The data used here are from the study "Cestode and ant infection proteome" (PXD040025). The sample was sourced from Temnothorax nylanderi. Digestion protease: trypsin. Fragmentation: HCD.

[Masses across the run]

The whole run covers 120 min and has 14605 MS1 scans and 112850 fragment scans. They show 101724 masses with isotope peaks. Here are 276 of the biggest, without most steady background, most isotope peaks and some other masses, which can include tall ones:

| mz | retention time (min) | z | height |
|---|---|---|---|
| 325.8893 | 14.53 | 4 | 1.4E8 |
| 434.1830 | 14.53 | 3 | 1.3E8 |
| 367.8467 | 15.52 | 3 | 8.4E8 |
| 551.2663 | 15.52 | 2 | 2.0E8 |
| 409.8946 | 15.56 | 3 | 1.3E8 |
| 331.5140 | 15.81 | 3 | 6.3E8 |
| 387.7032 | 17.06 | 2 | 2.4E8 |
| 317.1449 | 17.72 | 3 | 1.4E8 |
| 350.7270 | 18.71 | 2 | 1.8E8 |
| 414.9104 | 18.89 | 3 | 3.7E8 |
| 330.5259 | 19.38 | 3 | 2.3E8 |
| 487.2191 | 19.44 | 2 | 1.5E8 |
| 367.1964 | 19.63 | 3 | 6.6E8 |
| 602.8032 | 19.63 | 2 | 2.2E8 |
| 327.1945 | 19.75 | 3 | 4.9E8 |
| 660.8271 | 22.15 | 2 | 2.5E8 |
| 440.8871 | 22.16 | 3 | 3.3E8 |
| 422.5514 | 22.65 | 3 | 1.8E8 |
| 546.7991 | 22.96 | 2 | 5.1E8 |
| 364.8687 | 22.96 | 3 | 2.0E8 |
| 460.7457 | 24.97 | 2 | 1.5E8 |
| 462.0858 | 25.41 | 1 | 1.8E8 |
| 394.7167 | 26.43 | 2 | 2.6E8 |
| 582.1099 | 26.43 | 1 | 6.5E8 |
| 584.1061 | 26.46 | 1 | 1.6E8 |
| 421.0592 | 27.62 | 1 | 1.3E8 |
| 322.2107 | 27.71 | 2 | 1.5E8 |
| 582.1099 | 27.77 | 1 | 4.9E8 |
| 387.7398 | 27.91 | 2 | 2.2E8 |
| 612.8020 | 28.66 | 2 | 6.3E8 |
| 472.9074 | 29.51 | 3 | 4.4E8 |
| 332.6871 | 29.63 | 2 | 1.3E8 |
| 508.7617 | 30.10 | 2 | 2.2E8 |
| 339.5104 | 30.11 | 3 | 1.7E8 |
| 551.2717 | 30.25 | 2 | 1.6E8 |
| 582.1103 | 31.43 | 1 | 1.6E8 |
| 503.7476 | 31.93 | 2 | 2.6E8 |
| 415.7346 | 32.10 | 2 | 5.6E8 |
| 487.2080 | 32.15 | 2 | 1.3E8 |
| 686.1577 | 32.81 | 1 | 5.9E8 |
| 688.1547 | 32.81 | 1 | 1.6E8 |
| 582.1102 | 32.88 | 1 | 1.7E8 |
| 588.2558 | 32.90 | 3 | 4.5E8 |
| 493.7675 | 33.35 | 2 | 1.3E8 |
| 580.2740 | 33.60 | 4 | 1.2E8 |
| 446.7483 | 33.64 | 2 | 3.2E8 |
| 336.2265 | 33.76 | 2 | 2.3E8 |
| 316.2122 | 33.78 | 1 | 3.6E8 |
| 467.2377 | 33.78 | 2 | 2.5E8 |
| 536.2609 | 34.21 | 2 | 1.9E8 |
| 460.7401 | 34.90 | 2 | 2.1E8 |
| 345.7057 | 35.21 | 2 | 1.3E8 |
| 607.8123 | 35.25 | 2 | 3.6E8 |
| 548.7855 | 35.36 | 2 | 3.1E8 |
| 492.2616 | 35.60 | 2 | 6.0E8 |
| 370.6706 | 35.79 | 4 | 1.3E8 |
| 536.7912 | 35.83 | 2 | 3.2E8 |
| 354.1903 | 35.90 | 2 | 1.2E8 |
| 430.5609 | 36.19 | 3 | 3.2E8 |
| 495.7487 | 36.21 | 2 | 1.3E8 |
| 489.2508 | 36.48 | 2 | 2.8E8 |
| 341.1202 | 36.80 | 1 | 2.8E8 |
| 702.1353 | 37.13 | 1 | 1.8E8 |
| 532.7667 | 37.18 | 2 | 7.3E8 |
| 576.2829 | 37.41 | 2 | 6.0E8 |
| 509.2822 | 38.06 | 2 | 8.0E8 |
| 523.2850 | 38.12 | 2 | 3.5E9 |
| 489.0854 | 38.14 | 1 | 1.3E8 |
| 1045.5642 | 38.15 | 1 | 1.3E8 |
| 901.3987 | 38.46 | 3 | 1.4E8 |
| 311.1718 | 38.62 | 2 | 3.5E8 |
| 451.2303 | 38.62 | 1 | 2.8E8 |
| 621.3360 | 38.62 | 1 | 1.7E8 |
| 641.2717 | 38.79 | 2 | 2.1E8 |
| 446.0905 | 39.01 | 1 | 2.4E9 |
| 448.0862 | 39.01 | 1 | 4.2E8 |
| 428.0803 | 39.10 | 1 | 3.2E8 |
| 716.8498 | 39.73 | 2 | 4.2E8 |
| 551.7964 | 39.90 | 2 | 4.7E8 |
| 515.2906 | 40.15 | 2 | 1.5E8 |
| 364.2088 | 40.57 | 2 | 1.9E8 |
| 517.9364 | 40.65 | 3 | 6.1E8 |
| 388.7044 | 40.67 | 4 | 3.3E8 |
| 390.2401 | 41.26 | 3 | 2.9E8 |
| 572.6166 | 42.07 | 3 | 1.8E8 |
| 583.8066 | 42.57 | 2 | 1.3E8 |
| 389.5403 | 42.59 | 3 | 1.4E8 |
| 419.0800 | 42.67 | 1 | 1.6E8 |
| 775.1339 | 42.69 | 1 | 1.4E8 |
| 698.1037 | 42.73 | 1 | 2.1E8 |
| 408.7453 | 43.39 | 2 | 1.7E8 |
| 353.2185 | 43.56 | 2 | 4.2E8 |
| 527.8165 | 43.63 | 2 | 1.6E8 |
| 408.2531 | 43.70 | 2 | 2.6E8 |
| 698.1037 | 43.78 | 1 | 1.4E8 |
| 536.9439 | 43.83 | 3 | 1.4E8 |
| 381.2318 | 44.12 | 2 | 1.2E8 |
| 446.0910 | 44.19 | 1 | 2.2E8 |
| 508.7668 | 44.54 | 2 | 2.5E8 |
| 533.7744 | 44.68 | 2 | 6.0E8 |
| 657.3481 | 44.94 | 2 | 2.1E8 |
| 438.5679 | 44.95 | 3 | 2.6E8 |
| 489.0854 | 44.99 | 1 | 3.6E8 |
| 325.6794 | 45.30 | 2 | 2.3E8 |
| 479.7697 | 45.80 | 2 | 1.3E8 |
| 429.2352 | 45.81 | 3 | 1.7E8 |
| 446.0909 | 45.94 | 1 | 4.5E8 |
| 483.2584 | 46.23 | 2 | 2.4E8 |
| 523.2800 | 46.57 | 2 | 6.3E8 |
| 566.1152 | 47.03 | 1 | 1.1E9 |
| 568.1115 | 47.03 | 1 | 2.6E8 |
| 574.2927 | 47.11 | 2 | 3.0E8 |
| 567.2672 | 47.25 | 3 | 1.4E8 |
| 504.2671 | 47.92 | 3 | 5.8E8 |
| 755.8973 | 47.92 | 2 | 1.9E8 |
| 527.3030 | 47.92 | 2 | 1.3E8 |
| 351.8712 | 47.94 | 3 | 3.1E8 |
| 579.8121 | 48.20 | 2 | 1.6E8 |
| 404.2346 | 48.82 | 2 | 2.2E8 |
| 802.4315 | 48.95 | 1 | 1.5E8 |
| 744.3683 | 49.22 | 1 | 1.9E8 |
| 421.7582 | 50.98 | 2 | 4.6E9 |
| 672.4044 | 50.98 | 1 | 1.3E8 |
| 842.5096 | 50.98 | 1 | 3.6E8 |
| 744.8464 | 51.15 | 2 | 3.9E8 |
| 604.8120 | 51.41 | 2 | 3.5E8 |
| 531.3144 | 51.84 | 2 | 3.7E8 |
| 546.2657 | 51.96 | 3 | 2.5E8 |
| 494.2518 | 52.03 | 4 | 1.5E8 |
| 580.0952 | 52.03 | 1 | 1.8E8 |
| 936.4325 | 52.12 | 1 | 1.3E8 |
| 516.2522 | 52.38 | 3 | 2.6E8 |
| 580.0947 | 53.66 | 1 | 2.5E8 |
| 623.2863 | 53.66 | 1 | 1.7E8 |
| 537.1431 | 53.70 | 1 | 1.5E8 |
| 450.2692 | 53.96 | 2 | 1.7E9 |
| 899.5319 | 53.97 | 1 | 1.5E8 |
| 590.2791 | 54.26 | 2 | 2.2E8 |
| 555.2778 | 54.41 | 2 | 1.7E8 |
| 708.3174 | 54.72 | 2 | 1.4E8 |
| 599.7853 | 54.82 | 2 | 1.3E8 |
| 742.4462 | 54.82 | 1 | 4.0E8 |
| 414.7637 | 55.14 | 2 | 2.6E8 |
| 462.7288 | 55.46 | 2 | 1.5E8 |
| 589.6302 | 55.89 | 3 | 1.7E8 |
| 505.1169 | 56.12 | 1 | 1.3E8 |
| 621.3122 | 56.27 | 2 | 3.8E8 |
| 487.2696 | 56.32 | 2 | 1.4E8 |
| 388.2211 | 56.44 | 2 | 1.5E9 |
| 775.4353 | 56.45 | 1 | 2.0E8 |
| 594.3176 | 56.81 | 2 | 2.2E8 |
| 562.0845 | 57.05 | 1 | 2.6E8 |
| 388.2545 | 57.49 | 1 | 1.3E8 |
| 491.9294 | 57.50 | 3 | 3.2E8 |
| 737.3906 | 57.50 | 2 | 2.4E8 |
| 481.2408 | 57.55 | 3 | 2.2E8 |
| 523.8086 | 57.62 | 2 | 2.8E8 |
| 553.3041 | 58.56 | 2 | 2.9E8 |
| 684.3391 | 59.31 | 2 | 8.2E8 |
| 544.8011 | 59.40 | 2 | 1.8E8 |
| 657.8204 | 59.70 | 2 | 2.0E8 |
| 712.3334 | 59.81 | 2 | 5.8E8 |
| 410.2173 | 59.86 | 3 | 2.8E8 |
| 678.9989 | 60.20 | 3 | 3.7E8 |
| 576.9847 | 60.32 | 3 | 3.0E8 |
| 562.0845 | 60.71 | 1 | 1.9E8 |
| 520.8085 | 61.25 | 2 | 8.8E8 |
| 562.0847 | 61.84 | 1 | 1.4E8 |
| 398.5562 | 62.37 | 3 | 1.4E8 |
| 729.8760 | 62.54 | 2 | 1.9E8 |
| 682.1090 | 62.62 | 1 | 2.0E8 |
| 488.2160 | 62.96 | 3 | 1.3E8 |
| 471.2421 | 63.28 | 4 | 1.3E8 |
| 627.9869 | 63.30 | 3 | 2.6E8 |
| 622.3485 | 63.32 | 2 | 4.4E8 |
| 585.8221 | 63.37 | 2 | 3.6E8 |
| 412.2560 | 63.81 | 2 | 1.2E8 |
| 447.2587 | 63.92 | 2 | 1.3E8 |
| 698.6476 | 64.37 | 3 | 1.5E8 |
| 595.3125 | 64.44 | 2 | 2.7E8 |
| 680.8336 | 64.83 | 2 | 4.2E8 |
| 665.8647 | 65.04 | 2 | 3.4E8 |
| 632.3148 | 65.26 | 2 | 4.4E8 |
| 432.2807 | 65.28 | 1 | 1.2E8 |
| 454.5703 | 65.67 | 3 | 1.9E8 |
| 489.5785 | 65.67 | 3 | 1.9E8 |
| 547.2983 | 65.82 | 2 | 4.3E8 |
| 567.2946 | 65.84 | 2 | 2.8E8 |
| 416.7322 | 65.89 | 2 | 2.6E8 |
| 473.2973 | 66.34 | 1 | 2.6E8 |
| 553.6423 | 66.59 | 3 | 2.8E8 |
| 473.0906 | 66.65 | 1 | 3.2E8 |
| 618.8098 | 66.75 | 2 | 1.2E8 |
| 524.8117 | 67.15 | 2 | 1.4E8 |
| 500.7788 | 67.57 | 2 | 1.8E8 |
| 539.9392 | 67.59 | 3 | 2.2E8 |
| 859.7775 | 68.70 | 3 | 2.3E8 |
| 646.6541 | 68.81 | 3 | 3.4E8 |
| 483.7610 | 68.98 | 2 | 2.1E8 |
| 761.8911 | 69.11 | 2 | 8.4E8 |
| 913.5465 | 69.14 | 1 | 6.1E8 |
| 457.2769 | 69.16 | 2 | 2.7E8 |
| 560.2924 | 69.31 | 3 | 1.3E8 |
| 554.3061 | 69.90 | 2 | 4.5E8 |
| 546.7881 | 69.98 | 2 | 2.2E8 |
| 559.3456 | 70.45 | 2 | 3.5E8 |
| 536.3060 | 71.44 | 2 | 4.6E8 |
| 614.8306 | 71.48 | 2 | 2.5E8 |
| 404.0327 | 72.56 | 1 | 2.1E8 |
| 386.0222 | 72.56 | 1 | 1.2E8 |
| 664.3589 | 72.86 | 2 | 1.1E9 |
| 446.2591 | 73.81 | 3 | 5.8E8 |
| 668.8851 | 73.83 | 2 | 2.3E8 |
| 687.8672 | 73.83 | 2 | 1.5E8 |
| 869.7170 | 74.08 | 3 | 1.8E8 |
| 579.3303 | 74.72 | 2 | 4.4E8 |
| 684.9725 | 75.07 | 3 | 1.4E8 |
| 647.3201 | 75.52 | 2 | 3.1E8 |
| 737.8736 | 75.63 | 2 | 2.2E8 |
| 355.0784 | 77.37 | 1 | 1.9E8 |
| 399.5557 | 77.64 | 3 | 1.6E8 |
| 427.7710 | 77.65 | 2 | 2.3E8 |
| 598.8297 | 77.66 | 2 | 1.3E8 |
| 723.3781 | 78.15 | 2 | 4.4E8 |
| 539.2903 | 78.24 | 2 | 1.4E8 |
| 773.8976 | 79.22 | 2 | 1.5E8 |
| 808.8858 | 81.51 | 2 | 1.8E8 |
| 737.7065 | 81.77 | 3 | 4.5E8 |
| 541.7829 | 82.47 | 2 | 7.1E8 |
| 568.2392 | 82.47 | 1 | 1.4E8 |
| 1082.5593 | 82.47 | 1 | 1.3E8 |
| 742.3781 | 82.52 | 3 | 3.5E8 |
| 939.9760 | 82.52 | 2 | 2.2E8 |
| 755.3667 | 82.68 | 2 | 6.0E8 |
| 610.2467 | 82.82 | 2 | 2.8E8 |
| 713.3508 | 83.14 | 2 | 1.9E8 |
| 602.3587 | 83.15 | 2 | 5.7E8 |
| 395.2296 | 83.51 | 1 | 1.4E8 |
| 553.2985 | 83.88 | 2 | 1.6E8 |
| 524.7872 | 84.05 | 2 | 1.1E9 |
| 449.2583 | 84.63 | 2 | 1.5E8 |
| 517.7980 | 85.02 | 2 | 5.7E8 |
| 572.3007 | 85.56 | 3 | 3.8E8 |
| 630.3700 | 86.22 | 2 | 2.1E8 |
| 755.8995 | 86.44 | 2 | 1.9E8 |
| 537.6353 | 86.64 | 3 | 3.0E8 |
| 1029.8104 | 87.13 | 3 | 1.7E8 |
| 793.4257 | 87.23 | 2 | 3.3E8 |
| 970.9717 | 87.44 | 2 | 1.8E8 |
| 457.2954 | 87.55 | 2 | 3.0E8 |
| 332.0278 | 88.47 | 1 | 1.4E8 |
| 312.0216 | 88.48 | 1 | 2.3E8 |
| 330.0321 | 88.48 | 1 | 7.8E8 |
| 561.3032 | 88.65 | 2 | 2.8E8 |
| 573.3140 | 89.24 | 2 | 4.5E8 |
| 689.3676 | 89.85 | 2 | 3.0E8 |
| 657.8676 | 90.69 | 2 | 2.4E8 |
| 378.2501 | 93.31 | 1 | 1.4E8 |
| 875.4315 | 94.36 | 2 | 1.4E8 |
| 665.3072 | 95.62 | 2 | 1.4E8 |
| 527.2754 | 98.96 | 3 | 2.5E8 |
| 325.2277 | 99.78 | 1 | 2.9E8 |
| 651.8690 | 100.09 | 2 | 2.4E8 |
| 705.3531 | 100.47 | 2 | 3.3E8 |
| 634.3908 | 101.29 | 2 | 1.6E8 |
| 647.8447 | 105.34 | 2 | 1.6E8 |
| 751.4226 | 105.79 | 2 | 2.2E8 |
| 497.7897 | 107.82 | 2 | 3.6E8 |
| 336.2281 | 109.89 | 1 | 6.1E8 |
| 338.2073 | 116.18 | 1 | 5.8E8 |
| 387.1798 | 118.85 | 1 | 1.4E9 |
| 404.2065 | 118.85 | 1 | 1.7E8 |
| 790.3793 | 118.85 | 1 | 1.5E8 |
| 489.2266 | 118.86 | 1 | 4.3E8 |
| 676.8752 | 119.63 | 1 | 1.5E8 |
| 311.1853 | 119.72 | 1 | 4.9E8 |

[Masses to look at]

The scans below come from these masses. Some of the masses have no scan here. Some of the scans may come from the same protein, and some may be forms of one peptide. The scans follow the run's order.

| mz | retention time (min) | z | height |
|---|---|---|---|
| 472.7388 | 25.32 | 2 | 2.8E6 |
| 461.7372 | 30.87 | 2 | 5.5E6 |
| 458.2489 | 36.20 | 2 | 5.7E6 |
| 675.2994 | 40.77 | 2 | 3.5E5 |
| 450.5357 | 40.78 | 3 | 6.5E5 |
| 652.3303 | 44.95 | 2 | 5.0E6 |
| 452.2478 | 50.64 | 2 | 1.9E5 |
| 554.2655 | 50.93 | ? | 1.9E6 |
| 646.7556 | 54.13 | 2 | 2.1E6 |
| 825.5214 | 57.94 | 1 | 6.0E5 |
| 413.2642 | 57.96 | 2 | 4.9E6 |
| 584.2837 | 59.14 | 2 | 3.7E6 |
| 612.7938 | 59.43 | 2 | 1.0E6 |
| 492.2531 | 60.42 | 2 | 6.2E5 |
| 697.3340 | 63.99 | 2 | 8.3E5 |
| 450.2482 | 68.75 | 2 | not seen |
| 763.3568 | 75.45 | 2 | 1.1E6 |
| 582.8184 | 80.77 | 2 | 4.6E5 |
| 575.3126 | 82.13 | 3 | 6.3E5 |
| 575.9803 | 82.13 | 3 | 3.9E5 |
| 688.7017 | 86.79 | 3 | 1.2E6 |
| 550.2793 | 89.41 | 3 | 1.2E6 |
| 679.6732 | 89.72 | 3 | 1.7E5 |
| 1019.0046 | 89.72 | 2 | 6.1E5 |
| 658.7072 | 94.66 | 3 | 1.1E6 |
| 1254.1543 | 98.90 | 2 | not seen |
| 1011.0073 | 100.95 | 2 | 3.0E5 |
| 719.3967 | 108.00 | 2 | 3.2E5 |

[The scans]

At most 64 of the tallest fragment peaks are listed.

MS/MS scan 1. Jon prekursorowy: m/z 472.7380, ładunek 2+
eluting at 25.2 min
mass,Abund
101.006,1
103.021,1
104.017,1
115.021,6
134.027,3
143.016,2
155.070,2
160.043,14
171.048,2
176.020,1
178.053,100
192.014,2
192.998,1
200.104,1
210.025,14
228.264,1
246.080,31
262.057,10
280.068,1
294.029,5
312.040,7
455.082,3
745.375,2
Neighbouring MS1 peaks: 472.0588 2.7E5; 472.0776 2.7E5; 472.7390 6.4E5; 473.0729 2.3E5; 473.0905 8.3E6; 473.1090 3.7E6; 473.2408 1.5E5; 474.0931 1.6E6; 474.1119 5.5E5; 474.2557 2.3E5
Peak annotations: 745.375 (y6), 200.104 (b2 +AQ)
First choice: AQAQNWAR
How sure: 60%

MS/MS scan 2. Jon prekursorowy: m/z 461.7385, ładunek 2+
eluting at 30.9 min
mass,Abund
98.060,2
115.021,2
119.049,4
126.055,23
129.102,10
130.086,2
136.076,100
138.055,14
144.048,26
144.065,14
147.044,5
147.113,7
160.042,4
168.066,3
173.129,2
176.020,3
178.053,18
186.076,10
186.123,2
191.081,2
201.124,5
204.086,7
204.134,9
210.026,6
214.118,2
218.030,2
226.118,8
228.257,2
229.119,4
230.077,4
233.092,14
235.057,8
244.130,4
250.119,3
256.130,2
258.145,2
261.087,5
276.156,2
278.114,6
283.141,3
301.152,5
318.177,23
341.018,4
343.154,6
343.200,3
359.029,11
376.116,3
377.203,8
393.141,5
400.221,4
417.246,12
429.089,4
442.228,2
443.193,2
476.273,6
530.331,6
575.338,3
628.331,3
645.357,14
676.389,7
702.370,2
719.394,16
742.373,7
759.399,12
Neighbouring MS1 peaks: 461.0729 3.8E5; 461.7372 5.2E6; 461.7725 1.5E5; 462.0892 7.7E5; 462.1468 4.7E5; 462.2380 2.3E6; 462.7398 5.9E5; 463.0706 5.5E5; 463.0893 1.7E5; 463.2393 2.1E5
Peak annotations: 147.113 (y1 +K), 204.134 (y2 +G), 318.177 (y3 +N), 417.246 (y4 +V), 530.331 (y5 +L), 645.357 (y6 +D), 759.399 (y7 +N), 278.114 (b2 +YN), 393.141 (b3 +D), 129.102 (y1-H2O), 130.086 (y1-NH3), 186.123 (y2-H2O), 301.152 (y3-NH3), 400.221 (y4-NH3), 628.331 (y6-NH3), 742.373 (y7-NH3), 261.087 (b2-NH3), 376.116 (b3-NH3), 250.119 (a2), 201.124 (internal DL-CO), 214.118 (internal VN), 229.119 (internal DL), 230.077 (internal ND), 442.228 (internal NDLV), 136.076 (immonium Y)
First choice: YNDLVNGK
How sure: 90%

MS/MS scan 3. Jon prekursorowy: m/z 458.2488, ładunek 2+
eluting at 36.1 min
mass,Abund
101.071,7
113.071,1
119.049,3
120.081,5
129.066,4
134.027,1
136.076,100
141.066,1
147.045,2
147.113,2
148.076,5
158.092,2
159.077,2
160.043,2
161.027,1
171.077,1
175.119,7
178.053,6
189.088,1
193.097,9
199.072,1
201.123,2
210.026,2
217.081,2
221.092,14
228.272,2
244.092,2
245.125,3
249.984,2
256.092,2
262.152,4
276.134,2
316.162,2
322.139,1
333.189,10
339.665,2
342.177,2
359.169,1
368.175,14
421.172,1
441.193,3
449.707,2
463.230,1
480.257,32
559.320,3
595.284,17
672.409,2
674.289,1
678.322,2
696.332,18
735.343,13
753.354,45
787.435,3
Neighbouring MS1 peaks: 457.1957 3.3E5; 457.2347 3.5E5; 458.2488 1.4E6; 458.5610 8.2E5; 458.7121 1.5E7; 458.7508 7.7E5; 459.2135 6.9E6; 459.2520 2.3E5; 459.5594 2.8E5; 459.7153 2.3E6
Peak annotations: 147.113 (y1 +K), 559.320 (y5), 672.409 (y6 +I), 787.435 (y7 +D), 129.066 (b2 +GA), 244.092 (b3 +D), 201.123 (y2-NH3), 101.071 (a2)
First choice: GADINNLAK
How sure: 90%
Apparently also in the isolation window: YGTDFASR, charge 2, m/z 458.71; its peaks: 175.119 (y1), 221.092 (b2), 262.152 (y2), 322.139 (b3), 333.189 (y3), 480.257 (y4), 595.284 (y5), 696.332 (y6), 753.354 (y7)

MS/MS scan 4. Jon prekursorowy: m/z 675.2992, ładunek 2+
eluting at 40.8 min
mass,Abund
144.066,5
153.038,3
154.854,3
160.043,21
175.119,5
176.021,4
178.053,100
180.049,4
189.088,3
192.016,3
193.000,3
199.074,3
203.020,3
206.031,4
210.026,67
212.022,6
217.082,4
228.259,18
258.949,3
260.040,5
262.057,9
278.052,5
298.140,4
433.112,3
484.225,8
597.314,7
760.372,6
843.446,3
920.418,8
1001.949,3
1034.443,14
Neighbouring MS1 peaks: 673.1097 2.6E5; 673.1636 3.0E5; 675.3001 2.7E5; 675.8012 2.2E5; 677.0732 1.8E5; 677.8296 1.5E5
Peak annotations: 175.119 (y1 +R), 484.225 (y4 +GHD), 597.314 (y5 +L), 760.372 (y6 +Y), 920.418 (y7 +C(+57.02)), 1034.443 (y8 +N), 217.082 (b2 +DT), 199.074 (b2-H2O), 298.140 (b3-H2O), 189.088 (a2)
First choice: DTVNC(+57.02)YLGHDR
How sure: 99%

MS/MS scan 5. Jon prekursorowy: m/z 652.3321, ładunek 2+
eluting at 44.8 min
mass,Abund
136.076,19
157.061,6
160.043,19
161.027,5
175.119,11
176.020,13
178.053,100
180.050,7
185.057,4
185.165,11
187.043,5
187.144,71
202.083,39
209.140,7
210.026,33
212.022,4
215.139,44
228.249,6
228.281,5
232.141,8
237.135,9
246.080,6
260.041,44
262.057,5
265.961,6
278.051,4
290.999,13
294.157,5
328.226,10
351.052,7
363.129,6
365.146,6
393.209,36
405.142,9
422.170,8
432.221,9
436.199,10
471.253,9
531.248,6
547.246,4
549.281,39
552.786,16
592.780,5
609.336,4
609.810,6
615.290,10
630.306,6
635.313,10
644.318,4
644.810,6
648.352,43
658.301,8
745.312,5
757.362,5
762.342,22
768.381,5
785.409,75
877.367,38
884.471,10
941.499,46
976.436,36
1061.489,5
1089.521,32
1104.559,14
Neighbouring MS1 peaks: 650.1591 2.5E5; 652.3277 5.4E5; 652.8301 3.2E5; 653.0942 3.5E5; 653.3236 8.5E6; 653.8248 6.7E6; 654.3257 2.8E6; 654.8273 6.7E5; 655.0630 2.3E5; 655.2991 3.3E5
Peak annotations: 175.119 (y1 +R), 232.141 (y2 +G), 432.221 (y4 +AE), 547.246 (y5 +D), 762.342 (y7 +NT), 877.367 (y8 +D), 976.436 (y9 +V), 1089.521 (y10 +I), 215.139 (b2 +TI), 328.226 (b3 +I), 745.312 (y7-NH3), 187.144 (a2)
First choice: TIIVDNTDAEGR
How sure: 99%
Apparently also in the isolation window: SNYGVHVLC(+57.02)TR, charge 2, m/z 653.32; its peaks: 202.083 (b2), 365.146 (b3), 422.170 (b4), 436.199 (y3), 549.281 (y4), 648.352 (y5), 757.362 (b7), 785.409 (y6), 941.499 (y8), 1104.559 (y9)

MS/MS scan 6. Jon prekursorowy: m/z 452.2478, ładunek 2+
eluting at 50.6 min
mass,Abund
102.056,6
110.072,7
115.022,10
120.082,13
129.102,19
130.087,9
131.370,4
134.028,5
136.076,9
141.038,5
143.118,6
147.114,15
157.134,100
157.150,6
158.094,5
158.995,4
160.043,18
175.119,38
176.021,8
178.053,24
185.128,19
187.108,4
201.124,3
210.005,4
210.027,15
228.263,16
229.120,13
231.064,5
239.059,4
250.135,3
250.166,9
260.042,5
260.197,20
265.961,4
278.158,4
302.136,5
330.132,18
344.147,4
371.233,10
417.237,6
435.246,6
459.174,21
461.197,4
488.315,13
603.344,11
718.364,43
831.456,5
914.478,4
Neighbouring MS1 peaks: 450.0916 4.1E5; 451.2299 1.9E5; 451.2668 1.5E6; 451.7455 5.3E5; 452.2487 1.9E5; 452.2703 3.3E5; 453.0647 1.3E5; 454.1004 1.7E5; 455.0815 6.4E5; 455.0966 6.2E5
Peak annotations: 147.114 (y1 +K), 260.197 (y2 +I), 488.315 (y4 +VE), 603.344 (y5 +D), 718.364 (y6 +D), 831.456 (y7 +L), 185.128 (b2 +AL), 129.102 (y1-H2O), 130.087 (y1-NH3), 371.233 (y3-H2O), 157.134 (a2), 201.124 (internal LD-CO), 229.120 (internal LD), 231.064 (internal DD), 330.132 (internal DDV), 344.147 (internal LDD), 459.174 (internal DDVE), 102.056 (immonium E)
First choice: ALDDVEIK isolated at M+1
How sure: 99%

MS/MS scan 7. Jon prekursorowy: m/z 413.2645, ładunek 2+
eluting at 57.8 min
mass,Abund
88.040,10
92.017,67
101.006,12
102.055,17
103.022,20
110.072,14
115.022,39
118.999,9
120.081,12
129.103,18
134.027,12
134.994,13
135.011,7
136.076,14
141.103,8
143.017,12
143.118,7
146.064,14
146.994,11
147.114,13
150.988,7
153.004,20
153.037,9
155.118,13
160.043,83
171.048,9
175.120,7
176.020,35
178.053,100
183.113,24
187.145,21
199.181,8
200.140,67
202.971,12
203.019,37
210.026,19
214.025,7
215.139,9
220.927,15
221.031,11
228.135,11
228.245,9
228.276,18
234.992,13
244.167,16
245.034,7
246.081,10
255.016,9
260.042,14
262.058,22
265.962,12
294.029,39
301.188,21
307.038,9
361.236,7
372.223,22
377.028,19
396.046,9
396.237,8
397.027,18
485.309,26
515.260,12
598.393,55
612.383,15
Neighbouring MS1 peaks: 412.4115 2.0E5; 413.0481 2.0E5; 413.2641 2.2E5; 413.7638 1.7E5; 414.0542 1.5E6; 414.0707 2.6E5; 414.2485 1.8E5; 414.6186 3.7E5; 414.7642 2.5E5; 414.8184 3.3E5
Peak annotations: 147.114 (y1 +K), 244.167 (y2 +P), 301.188 (y3 +G), 372.223 (y4 +A), 485.309 (y5 +L), 598.393 (y6 +L), 228.135 (b2 +NI), 129.103 (y1-H2O), 200.140 (a2)
First choice: NILLAGPK
How sure: 99%

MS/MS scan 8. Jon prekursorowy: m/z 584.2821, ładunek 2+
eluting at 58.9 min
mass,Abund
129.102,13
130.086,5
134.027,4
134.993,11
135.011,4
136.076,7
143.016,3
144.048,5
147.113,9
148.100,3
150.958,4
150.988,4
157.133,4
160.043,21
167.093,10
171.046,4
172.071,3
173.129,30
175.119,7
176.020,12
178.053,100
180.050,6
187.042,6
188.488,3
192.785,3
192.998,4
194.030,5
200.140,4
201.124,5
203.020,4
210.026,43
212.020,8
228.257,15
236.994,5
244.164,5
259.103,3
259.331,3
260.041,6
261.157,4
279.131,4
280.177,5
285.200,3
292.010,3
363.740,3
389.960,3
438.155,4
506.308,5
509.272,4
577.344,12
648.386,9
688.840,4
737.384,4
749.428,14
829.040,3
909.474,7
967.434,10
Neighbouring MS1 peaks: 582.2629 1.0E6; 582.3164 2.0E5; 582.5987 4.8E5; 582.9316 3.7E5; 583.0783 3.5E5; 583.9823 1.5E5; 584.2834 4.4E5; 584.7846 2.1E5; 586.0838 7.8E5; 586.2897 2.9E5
Peak annotations: 175.119 (y1 +R), 506.308 (y4 +AFL), 577.344 (y5 +A), 648.386 (y6 +A), 749.428 (y7 +T), 172.071 (b3 +GGG), 259.103 (b4 +S)
First choice: GGGSC(+57.02)TAAAFLR
How sure: 90%

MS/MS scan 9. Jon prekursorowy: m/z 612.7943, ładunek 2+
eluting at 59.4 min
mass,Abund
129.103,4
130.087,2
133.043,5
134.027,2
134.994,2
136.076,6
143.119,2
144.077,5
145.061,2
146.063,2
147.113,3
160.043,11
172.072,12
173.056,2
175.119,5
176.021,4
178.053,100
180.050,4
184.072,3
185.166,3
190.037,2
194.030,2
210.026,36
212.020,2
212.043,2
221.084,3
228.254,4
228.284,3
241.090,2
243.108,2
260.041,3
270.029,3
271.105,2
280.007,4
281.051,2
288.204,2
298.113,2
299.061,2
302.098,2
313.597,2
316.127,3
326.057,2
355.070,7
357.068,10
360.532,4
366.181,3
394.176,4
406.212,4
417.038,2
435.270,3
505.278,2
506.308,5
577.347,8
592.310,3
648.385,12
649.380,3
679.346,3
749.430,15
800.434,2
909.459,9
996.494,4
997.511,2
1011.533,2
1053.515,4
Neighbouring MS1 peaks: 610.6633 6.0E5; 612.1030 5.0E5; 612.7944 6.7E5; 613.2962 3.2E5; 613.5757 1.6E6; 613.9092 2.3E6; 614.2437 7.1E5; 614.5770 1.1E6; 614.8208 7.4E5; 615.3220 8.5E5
Against scan 8, this peptide measures about 57.02 Da heavier. Shared peaks include that scan's y1, y4, y5, y6 and y7. Shifted by that mass: scan 8's b4 to 316.127.
Peak annotations: 175.119 (y1 +R), 288.204 (y2 +L), 435.270 (y3 +F), 506.308 (y4 +A), 577.347 (y5 +A), 648.385 (y6 +A), 749.430 (y7 +T), 909.459 (y8 +C(+57.02)), 996.494 (y9 +S), 1053.515 (y10 +G), 172.072 (b2 +(+57.02)-GG), 316.127 (b4 +GS), 298.113 (b4-H2O), 144.077 (a2), 133.043 (immonium C(cam))
First choice: (+57.02)-GGGSC(+57.02)TAAAFLR
How sure: 70%

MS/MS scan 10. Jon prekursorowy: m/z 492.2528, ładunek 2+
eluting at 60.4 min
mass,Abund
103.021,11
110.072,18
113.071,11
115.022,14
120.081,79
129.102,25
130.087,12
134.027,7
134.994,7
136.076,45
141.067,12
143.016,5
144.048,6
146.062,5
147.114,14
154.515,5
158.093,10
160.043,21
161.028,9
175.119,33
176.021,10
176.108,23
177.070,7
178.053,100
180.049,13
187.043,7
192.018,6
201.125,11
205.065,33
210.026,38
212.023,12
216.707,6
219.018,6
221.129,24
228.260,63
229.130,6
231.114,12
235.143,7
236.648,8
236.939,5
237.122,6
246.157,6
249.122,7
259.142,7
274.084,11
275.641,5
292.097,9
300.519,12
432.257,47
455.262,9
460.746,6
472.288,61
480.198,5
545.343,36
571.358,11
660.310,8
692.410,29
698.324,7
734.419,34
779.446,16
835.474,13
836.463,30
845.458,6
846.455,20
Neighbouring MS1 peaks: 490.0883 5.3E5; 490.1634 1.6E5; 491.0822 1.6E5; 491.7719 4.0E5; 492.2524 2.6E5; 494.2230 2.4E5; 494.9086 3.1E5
Peak annotations: 175.119 (y1 +R), 246.157 (y2 +A), 432.257 (y4 +SV), 545.343 (y5 +L), 692.410 (y6 +F), 779.446 (y7 +S), 836.463 (y8 +G), 205.065 (b2 +M(+15.99)G), 292.097 (b3 +S), 158.093 (y1-NH3), 229.130 (y2-NH3), 141.067 (b2-CH4SO), 274.084 (b3-H2O), 177.070 (a2), 120.081 (immonium F)
First choice: M(+15.99)GSFLSVAR
How sure: 99%

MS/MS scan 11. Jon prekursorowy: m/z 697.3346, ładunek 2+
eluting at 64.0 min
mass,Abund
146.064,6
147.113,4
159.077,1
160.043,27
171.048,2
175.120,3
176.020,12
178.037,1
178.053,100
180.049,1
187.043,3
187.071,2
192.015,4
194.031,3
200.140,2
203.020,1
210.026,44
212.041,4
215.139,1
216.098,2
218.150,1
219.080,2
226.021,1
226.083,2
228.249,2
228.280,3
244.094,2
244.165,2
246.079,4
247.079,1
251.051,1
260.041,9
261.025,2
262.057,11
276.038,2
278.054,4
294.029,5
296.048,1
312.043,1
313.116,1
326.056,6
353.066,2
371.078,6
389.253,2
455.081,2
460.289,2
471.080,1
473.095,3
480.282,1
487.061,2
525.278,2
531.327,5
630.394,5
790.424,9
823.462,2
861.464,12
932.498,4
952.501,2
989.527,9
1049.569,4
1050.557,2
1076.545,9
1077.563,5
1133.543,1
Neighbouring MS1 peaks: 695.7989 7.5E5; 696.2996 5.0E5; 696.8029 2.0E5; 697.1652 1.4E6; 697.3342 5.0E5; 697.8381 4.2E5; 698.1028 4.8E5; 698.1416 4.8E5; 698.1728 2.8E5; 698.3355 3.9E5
Peak annotations: 175.120 (y1 +R), 389.253 (y3 +TI), 460.289 (y4 +A), 531.327 (y5 +A), 630.394 (y6 +V), 790.424 (y7 +C(+57.02)), 861.464 (y8 +A), 932.498 (y9 +A), 989.527 (y10 +G), 1076.545 (y11 +S), 187.071 (b2 +AD), 159.077 (a2)
First choice: ADMSGAAC(+57.02)VAATIR
How sure: 99%

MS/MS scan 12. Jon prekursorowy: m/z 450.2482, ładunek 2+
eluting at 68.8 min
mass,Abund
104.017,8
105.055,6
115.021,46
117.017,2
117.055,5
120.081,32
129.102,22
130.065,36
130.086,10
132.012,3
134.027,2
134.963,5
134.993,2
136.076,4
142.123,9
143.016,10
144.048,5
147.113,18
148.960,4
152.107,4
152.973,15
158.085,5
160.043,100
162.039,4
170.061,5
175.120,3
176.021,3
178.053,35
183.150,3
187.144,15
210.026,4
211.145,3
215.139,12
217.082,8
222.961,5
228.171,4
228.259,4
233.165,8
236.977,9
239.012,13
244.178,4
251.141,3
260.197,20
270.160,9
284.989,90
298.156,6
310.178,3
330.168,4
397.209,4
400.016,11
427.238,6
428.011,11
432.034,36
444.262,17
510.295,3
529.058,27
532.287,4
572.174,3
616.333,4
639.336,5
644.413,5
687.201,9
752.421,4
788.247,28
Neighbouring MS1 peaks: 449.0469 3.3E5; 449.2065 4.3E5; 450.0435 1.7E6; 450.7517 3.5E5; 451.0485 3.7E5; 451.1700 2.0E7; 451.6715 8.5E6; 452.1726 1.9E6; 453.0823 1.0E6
Peak annotations: 147.113 (y1 +K), 310.178 (y2 +Y), 397.209 (y3 +S), 510.295 (y4 +I), 639.336 (y5 +E), 752.421 (y6 +L), 129.102 (y1-H2O), 130.086 (y1-NH3), 233.165 (a2), 120.081 (immonium F), 136.076 (immonium Y)
First choice: FLEISYK
How sure: 90%

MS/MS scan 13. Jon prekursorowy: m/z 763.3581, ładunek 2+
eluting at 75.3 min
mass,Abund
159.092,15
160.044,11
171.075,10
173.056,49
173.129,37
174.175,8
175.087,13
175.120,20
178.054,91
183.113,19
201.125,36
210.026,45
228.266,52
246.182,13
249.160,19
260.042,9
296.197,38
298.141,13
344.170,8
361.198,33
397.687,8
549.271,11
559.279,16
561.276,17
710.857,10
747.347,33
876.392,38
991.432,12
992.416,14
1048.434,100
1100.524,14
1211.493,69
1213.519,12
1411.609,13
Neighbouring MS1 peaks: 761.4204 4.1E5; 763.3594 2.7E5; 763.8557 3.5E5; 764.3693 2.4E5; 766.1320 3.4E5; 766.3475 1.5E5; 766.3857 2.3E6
Peak annotations: 175.120 (y1 +R), 361.198 (y2 +W), 561.276 (y4 +AE), 747.347 (y6 +GE), 876.392 (y7 +E), 1048.434 (y9 +GD), 1211.493 (y10 +Y), 1411.609 (y12 +SL), 201.125 (b2 +IS), 344.170 (y2-NH3), 183.113 (b2-H2O), 296.197 (b3-H2O), 173.129 (a2), 173.056 (internal GD), 159.092 (immonium W)
First choice: ISLYGDEGEAEWR isolated at M+1
How sure: 99%

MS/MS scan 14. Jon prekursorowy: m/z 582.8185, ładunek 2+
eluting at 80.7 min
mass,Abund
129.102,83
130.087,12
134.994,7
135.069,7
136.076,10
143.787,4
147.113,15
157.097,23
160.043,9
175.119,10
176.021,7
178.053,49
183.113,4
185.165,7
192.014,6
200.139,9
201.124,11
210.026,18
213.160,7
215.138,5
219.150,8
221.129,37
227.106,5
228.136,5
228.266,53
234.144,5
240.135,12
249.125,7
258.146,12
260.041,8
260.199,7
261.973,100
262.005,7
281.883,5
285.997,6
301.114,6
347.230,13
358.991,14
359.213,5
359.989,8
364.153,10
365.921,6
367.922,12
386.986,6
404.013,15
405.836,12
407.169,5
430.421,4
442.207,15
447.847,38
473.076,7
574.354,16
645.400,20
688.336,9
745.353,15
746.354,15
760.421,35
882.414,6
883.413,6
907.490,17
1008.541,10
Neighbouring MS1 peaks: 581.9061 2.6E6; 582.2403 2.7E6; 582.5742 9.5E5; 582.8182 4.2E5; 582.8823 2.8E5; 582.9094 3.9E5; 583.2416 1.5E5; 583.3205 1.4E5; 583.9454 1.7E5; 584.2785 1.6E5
Peak annotations: 147.113 (y1 +K), 260.199 (y2 +L), 347.230 (y3 +S), 574.354 (y6 +GGI), 645.400 (y7 +A), 760.421 (y8 +D), 907.490 (y9 +F), 1008.541 (y10 +T), 157.097 (b2 +GV), 258.146 (b3 +T), 130.087 (y1-NH3), 240.135 (b3-H2O), 129.102 (a2), 228.136 (internal GGI), 301.114 (internal DAGG), 364.153 (internal TFD)
First choice: GVTFDAGGISLK
How sure: 99%

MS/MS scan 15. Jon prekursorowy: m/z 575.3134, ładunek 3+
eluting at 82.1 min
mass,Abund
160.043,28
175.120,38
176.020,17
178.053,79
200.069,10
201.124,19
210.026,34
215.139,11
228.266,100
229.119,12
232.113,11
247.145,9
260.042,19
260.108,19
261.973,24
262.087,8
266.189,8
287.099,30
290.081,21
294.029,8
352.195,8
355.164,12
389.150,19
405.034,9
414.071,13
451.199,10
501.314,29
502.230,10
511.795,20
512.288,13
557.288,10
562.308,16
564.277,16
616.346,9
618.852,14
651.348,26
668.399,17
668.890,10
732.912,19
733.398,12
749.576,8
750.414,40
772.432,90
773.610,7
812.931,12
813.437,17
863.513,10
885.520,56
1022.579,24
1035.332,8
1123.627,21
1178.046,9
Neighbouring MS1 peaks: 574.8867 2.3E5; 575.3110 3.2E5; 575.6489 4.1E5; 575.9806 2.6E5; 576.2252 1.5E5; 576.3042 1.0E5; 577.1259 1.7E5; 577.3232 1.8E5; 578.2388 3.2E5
Peak annotations: 175.120 (y1 +R), 501.314 (y4 +VQV), 616.346 (y5 +D), 772.432 (y7 +GV), 885.520 (y8 +L), 1022.579 (y9 +H), 511.795 (y9++), 1123.627 (y10 +T), 562.308 (y10++), 618.852 (y11++ +L), 668.399 (y12++ +V), 732.912 (y13++ +E), 812.931 (y14++ +C(+57.02)), 260.108 (b2 +VC(+57.02)), 389.150 (b3 +E), 232.113 (a2), 813.437 (y14++ M+1)
First choice: VC(+57.02)EVLTHLGVDVQVR
How sure: 99%

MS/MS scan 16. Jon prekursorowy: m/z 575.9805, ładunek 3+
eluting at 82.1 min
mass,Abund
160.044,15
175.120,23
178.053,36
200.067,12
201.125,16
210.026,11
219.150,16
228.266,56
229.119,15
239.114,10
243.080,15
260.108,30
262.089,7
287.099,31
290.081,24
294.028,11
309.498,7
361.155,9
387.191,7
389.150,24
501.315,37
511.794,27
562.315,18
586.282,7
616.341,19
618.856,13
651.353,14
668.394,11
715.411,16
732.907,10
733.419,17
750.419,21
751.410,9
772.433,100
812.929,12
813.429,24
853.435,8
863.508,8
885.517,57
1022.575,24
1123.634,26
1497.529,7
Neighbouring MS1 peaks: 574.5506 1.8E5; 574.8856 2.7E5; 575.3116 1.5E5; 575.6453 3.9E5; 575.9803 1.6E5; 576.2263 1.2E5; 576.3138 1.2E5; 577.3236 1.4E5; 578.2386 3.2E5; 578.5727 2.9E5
Peak annotations: 175.120 (y1 +R), 501.315 (y4 +VQV), 616.341 (y5 +D), 715.411 (y6 +V), 772.433 (y7 +G), 885.517 (y8 +L), 1022.575 (y9 +H), 511.794 (y9++), 1123.634 (y10 +T), 562.315 (y10++), 618.856 (y11++ +L), 668.394 (y12++ +V), 732.907 (y13++ +E), 812.929 (y14++ +C(+57.02)), 260.108 (b2 +VC(+57.02)), 389.150 (b3 +E), 361.155 (a3), 201.125 (internal EV-CO), 229.119 (internal EV), 239.114 (internal TH), 290.081 (internal C(+57.02)E), 813.429 (y14++ M+1)
First choice: VC(+57.02)EVLTHLGVDVQVR isolated at M+2
How sure: 99%

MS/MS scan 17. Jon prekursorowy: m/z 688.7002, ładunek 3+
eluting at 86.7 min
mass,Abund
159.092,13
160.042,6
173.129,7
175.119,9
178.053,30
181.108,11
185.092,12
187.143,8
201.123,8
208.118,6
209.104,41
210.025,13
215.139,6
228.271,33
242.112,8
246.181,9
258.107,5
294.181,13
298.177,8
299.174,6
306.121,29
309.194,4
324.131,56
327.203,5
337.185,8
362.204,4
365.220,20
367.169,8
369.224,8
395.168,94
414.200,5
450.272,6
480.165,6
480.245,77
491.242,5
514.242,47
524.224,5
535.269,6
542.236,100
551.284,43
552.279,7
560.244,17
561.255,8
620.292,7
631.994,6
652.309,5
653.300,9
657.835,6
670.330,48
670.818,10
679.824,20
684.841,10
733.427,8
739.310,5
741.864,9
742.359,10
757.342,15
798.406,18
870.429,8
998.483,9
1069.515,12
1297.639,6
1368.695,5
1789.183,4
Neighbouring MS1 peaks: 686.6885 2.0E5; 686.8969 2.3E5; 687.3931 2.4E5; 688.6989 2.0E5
Peak annotations: 362.204 (y3 +SQK), 491.242 (y4 +E), 620.292 (y5 +E), 757.342 (y6 +H), 870.429 (y7 +L), 998.483 (y8 +Q), 1069.515 (y9 +A), 535.269 (y9++), 1297.639 (y11 +DL), 1368.695 (y12 +A), 684.841 (y12++), 741.864 (y13++ +N), 798.406 (y14++ +L), 337.185 (b4-H2O), 450.272 (b5-H2O), 742.359 (y13++ M+1)
First choice: IGPSILNADLAQLHEESQK isolated at M+1
How sure: 90%

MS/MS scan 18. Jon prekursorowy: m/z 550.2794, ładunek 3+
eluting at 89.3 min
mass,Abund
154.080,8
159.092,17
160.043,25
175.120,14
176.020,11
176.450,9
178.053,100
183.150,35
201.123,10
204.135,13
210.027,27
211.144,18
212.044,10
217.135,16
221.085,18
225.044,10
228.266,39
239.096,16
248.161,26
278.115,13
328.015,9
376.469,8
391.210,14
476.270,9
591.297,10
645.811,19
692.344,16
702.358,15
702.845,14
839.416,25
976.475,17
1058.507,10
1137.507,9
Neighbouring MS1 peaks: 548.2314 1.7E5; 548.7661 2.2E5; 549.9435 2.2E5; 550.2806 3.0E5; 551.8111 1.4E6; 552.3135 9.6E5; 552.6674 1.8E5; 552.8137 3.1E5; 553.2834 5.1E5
Peak annotations: 248.161 (y2 +TK), 476.270 (y4 +EV), 591.297 (y5 +D), 692.344 (y6 +T), 839.416 (y7 +F), 976.475 (y8 +H), 645.811 (y10++ +WQ), 702.358 (y11++ +L), 217.135 (a2), 159.092 (immonium W)
First choice: FPLWQHFTDEVTK isolated at M+1
How sure: 99%

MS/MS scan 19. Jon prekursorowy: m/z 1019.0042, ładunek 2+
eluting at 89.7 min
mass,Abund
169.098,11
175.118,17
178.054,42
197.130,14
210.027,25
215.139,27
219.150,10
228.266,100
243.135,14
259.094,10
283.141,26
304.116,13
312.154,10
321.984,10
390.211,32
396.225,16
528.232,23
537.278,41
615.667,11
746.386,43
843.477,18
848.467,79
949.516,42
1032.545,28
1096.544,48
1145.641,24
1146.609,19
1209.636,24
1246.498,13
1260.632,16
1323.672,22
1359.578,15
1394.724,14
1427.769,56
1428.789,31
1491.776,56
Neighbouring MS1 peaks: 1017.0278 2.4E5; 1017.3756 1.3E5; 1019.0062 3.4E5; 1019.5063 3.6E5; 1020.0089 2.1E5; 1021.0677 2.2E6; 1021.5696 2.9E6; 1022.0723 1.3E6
Peak annotations: 175.118 (y1 +R), 390.211 (y3 +SQ), 537.278 (y4 +F), 848.467 (y7 +PTI), 949.516 (y8 +T), 1096.544 (y9 +M(+15.99)), 1209.636 (y10 +L), 1323.672 (y11 +N), 1394.724 (y12 +A), 1491.776 (y13 +P), 746.386 (y13++), 243.135 (b2 +EL), 1032.545 (y9-CH4SO), 1145.641 (y10-CH4SO), 1427.769 (y13-CH4SO), 312.154 (b3-H2O), 528.232 (b5-H2O), 215.139 (a2), 169.098 (internal PA), 283.141 (internal PAN), 304.116 (internal SDT), 396.225 (internal PANL)
First choice: ELSDTPANLM(+15.99)TPTIFSQR
How sure: 99%

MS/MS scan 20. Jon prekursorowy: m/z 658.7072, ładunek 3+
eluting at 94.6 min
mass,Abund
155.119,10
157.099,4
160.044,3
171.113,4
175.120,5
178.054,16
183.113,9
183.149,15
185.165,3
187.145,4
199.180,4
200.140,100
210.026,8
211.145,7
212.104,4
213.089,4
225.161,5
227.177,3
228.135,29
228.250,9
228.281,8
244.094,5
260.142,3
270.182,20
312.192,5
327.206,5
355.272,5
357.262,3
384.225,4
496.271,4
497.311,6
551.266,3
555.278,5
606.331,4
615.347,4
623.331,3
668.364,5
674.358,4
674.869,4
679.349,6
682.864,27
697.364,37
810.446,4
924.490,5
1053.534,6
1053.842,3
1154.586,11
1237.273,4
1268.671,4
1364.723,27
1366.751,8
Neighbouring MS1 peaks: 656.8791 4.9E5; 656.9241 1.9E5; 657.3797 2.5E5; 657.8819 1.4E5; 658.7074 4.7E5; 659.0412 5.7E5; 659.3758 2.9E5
Peak annotations: 697.364 (y7), 810.446 (y8 +L), 924.490 (y9 +N), 1053.534 (y10 +E), 1154.586 (y11 +T), 1364.723 (y13 +PL), 682.864 (y13++), 228.135 (b2 +NI), 327.206 (b3 +V), 384.225 (b4 +G), 497.311 (b5 +L), 679.349 (y7-H2O), 674.358 (y13-NH3++), 200.140 (a2), 157.099 (internal VG), 171.113 (internal GL), 183.149 (internal IP-CO), 199.180 (internal LI-CO), 211.145 (internal IP), 227.177 (internal LI), 244.094 (internal EN), 270.182 (internal IVG), 312.192 (internal PLT), 555.278 (internal PLTEN), 668.364 (internal PLTENL)
First choice: NIVGLIPLTENLPSGHATK
How sure: 99%

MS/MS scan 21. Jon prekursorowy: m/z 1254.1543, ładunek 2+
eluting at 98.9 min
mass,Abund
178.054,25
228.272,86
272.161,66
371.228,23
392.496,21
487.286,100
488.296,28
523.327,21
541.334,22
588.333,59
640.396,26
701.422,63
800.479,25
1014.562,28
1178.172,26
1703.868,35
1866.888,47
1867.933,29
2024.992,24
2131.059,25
Peak annotations: 487.286 (y5), 588.333 (y6 +T), 701.422 (y7 +L), 800.479 (y8 +V), 1866.888 (y17), 272.161 (b3 +TGL), 371.228 (b4 +V), 541.334 (b6 +LG), 640.396 (b7 +V), 523.327 (b6-H2O)
First choice: TGLVLGVYETESEDNVVLTPTAAK isolated at M+1
How sure: 90%

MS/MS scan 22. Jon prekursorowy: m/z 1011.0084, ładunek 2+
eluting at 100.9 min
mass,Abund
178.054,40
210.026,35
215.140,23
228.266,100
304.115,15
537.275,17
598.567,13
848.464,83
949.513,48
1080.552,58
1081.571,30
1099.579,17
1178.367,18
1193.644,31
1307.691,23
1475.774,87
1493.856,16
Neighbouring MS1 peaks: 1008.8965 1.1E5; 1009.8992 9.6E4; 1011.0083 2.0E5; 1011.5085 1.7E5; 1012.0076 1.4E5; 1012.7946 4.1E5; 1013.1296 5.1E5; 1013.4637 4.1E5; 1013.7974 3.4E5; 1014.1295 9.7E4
Relative to scan 19, this peptide measures about 15.99 Da lighter. Recurring here: that scan's y4, y7 and y8. Moved by the same mass: scan 19's y9 to 1080.552, y10 to 1193.644, y11 to 1307.691, y13 to 1475.774.
Peak annotations: 537.275 (y4), 848.464 (y7 +PTI), 949.513 (y8 +T), 1080.552 (y9 +M), 1193.644 (y10 +L), 1307.691 (y11 +N), 1475.774 (y13 +PA), 215.140 (a2), 304.115 (internal SDT)
First choice: ELSDTPANLMTPTIFSQR
How sure: 90%

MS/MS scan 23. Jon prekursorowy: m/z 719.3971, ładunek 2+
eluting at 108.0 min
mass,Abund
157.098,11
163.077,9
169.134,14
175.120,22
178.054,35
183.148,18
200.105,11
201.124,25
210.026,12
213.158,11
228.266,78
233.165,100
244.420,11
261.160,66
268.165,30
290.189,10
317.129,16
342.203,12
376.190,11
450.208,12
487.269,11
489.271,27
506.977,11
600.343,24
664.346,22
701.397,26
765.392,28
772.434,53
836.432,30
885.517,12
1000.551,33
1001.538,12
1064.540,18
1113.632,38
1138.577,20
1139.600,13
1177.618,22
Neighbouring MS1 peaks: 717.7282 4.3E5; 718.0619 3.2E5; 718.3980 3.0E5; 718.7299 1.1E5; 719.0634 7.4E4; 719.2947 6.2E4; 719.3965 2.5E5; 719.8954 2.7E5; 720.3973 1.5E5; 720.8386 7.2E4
Peak annotations: 175.120 (y1 +R), 450.208 (y4 +GAM(+15.99)), 664.346 (y6 +LT), 765.392 (y7 +T), 836.432 (y8 +A), 1064.540 (y10 +DI), 1177.618 (y11 +L), 261.160 (b2 +FI), 489.271 (b4 +LD), 600.343 (y6-CH4SO), 701.397 (y7-CH4SO), 772.434 (y8-CH4SO), 885.517 (y9-CH4SO), 1113.632 (y11-CH4SO), 233.165 (a2), 342.203 (internal ILD)
First choice: FILDIATLTGAM(+15.99)R
How sure: 90%

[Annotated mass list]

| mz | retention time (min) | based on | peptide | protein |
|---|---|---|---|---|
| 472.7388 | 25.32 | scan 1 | AQAQNWAR (uncertain) | Cytosol aminopeptidase (A0A6J1R451), if the peptide is right |
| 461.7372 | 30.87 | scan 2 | YNDLVNGK | Cytosol aminopeptidase (A0A6J1R451) |
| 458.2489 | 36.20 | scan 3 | GADINNLAK | Cytosol aminopeptidase (A0A6J1R451) |
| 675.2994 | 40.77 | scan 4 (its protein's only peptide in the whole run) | DTVNC(+57.02)YLGHDR | Ribulose-phosphate 3-epimerase (A0A6J1QFV9) (rests on one peptide) |
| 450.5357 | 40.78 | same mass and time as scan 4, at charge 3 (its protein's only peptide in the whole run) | DTVNC(+57.02)YLGHDR | Ribulose-phosphate 3-epimerase (A0A6J1QFV9) (rests on one peptide) |
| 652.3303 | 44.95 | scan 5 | TIIVDNTDAEGR | Cytosol aminopeptidase (A0A6J1R451) |
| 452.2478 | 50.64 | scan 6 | ALDDVEIK isolated at M+1 | Cytosol aminopeptidase (A0A6J1R451) |
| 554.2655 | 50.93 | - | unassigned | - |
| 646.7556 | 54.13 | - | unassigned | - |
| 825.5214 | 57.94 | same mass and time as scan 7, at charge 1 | NILLAGPK | Cytosol aminopeptidase (A0A6J1R451) |
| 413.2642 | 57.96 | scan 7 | NILLAGPK | Cytosol aminopeptidase (A0A6J1R451) |
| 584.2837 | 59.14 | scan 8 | GGGSC(+57.02)TAAAFLR | Cytosol aminopeptidase (A0A6J1R451) |
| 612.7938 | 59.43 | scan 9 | (+57.02)-GGGSC(+57.02)TAAAFLR (uncertain) | Cytosol aminopeptidase (A0A6J1R451), if the peptide is right |
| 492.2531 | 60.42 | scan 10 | M(+15.99)GSFLSVAR | Cytosol aminopeptidase (A0A6J1R451) |
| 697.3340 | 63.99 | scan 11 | ADMSGAAC(+57.02)VAATIR | Cytosol aminopeptidase (A0A6J1R451) |
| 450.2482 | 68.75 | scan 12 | FLEISYK | Cytosol aminopeptidase (A0A6J1R451) |
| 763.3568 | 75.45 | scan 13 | ISLYGDEGEAEWR isolated at M+1 | Cytosol aminopeptidase (A0A6J1R451) |
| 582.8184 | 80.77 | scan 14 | GVTFDAGGISLK | Cytosol aminopeptidase (A0A6J1R451) |
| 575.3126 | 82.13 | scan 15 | VC(+57.02)EVLTHLGVDVQVR | Cytosol aminopeptidase (A0A6J1R451) |
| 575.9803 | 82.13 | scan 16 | VC(+57.02)EVLTHLGVDVQVR isolated at M+2 | Cytosol aminopeptidase (A0A6J1R451) |
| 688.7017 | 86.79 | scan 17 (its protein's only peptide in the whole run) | IGPSILNADLAQLHEESQK isolated at M+1 | Ribulose-phosphate 3-epimerase (A0A6J1QFV9) (rests on one peptide) |
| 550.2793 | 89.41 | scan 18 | FPLWQHFTDEVTK isolated at M+1 | Cytosol aminopeptidase (A0A6J1R451) |
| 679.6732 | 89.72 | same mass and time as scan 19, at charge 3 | ELSDTPANLM(+15.99)TPTIFSQR | Cytosol aminopeptidase (A0A6J1R451) |
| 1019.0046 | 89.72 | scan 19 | ELSDTPANLM(+15.99)TPTIFSQR | Cytosol aminopeptidase (A0A6J1R451) |
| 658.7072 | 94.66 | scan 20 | NIVGLIPLTENLPSGHATK | Cytosol aminopeptidase (A0A6J1R451) |
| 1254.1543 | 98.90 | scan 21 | TGLVLGVYETESEDNVVLTPTAAK isolated at M+1 | Cytosol aminopeptidase (A0A6J1R451) |
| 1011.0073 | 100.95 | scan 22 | ELSDTPANLMTPTIFSQR | Cytosol aminopeptidase (A0A6J1R451) |
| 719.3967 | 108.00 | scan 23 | FILDIATLTGAM(+15.99)R | Cytosol aminopeptidase (A0A6J1R451) |

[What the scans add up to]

- Scans 2, 3, 5, 6, 7, 8, 10, 11, 12, 13, 14, 15, 16, 18, 19, 20, 21, 22 and 23: 17 peptides of Cytosol aminopeptidase (LOC112464710, A0A6J1R451, Temnothorax curvispinosus). These scans cover residues 29-60, 64-71, 126-133, 172-184, 198-230, 240-248, 256-262, 278-289, 299-312, 322-340, 352-363, 380-392, 427-439, 443-451 and 454-465 of its 513 residues. Scans 1 and 9 may belong here too.
- Scans 4 and 17: 2 peptides of Ribulose-phosphate 3-epimerase (LOC112459620, A0A6J1QFV9, Temnothorax curvispinosus). These scans cover residues 9-27 and 216-226 of its 228 residues.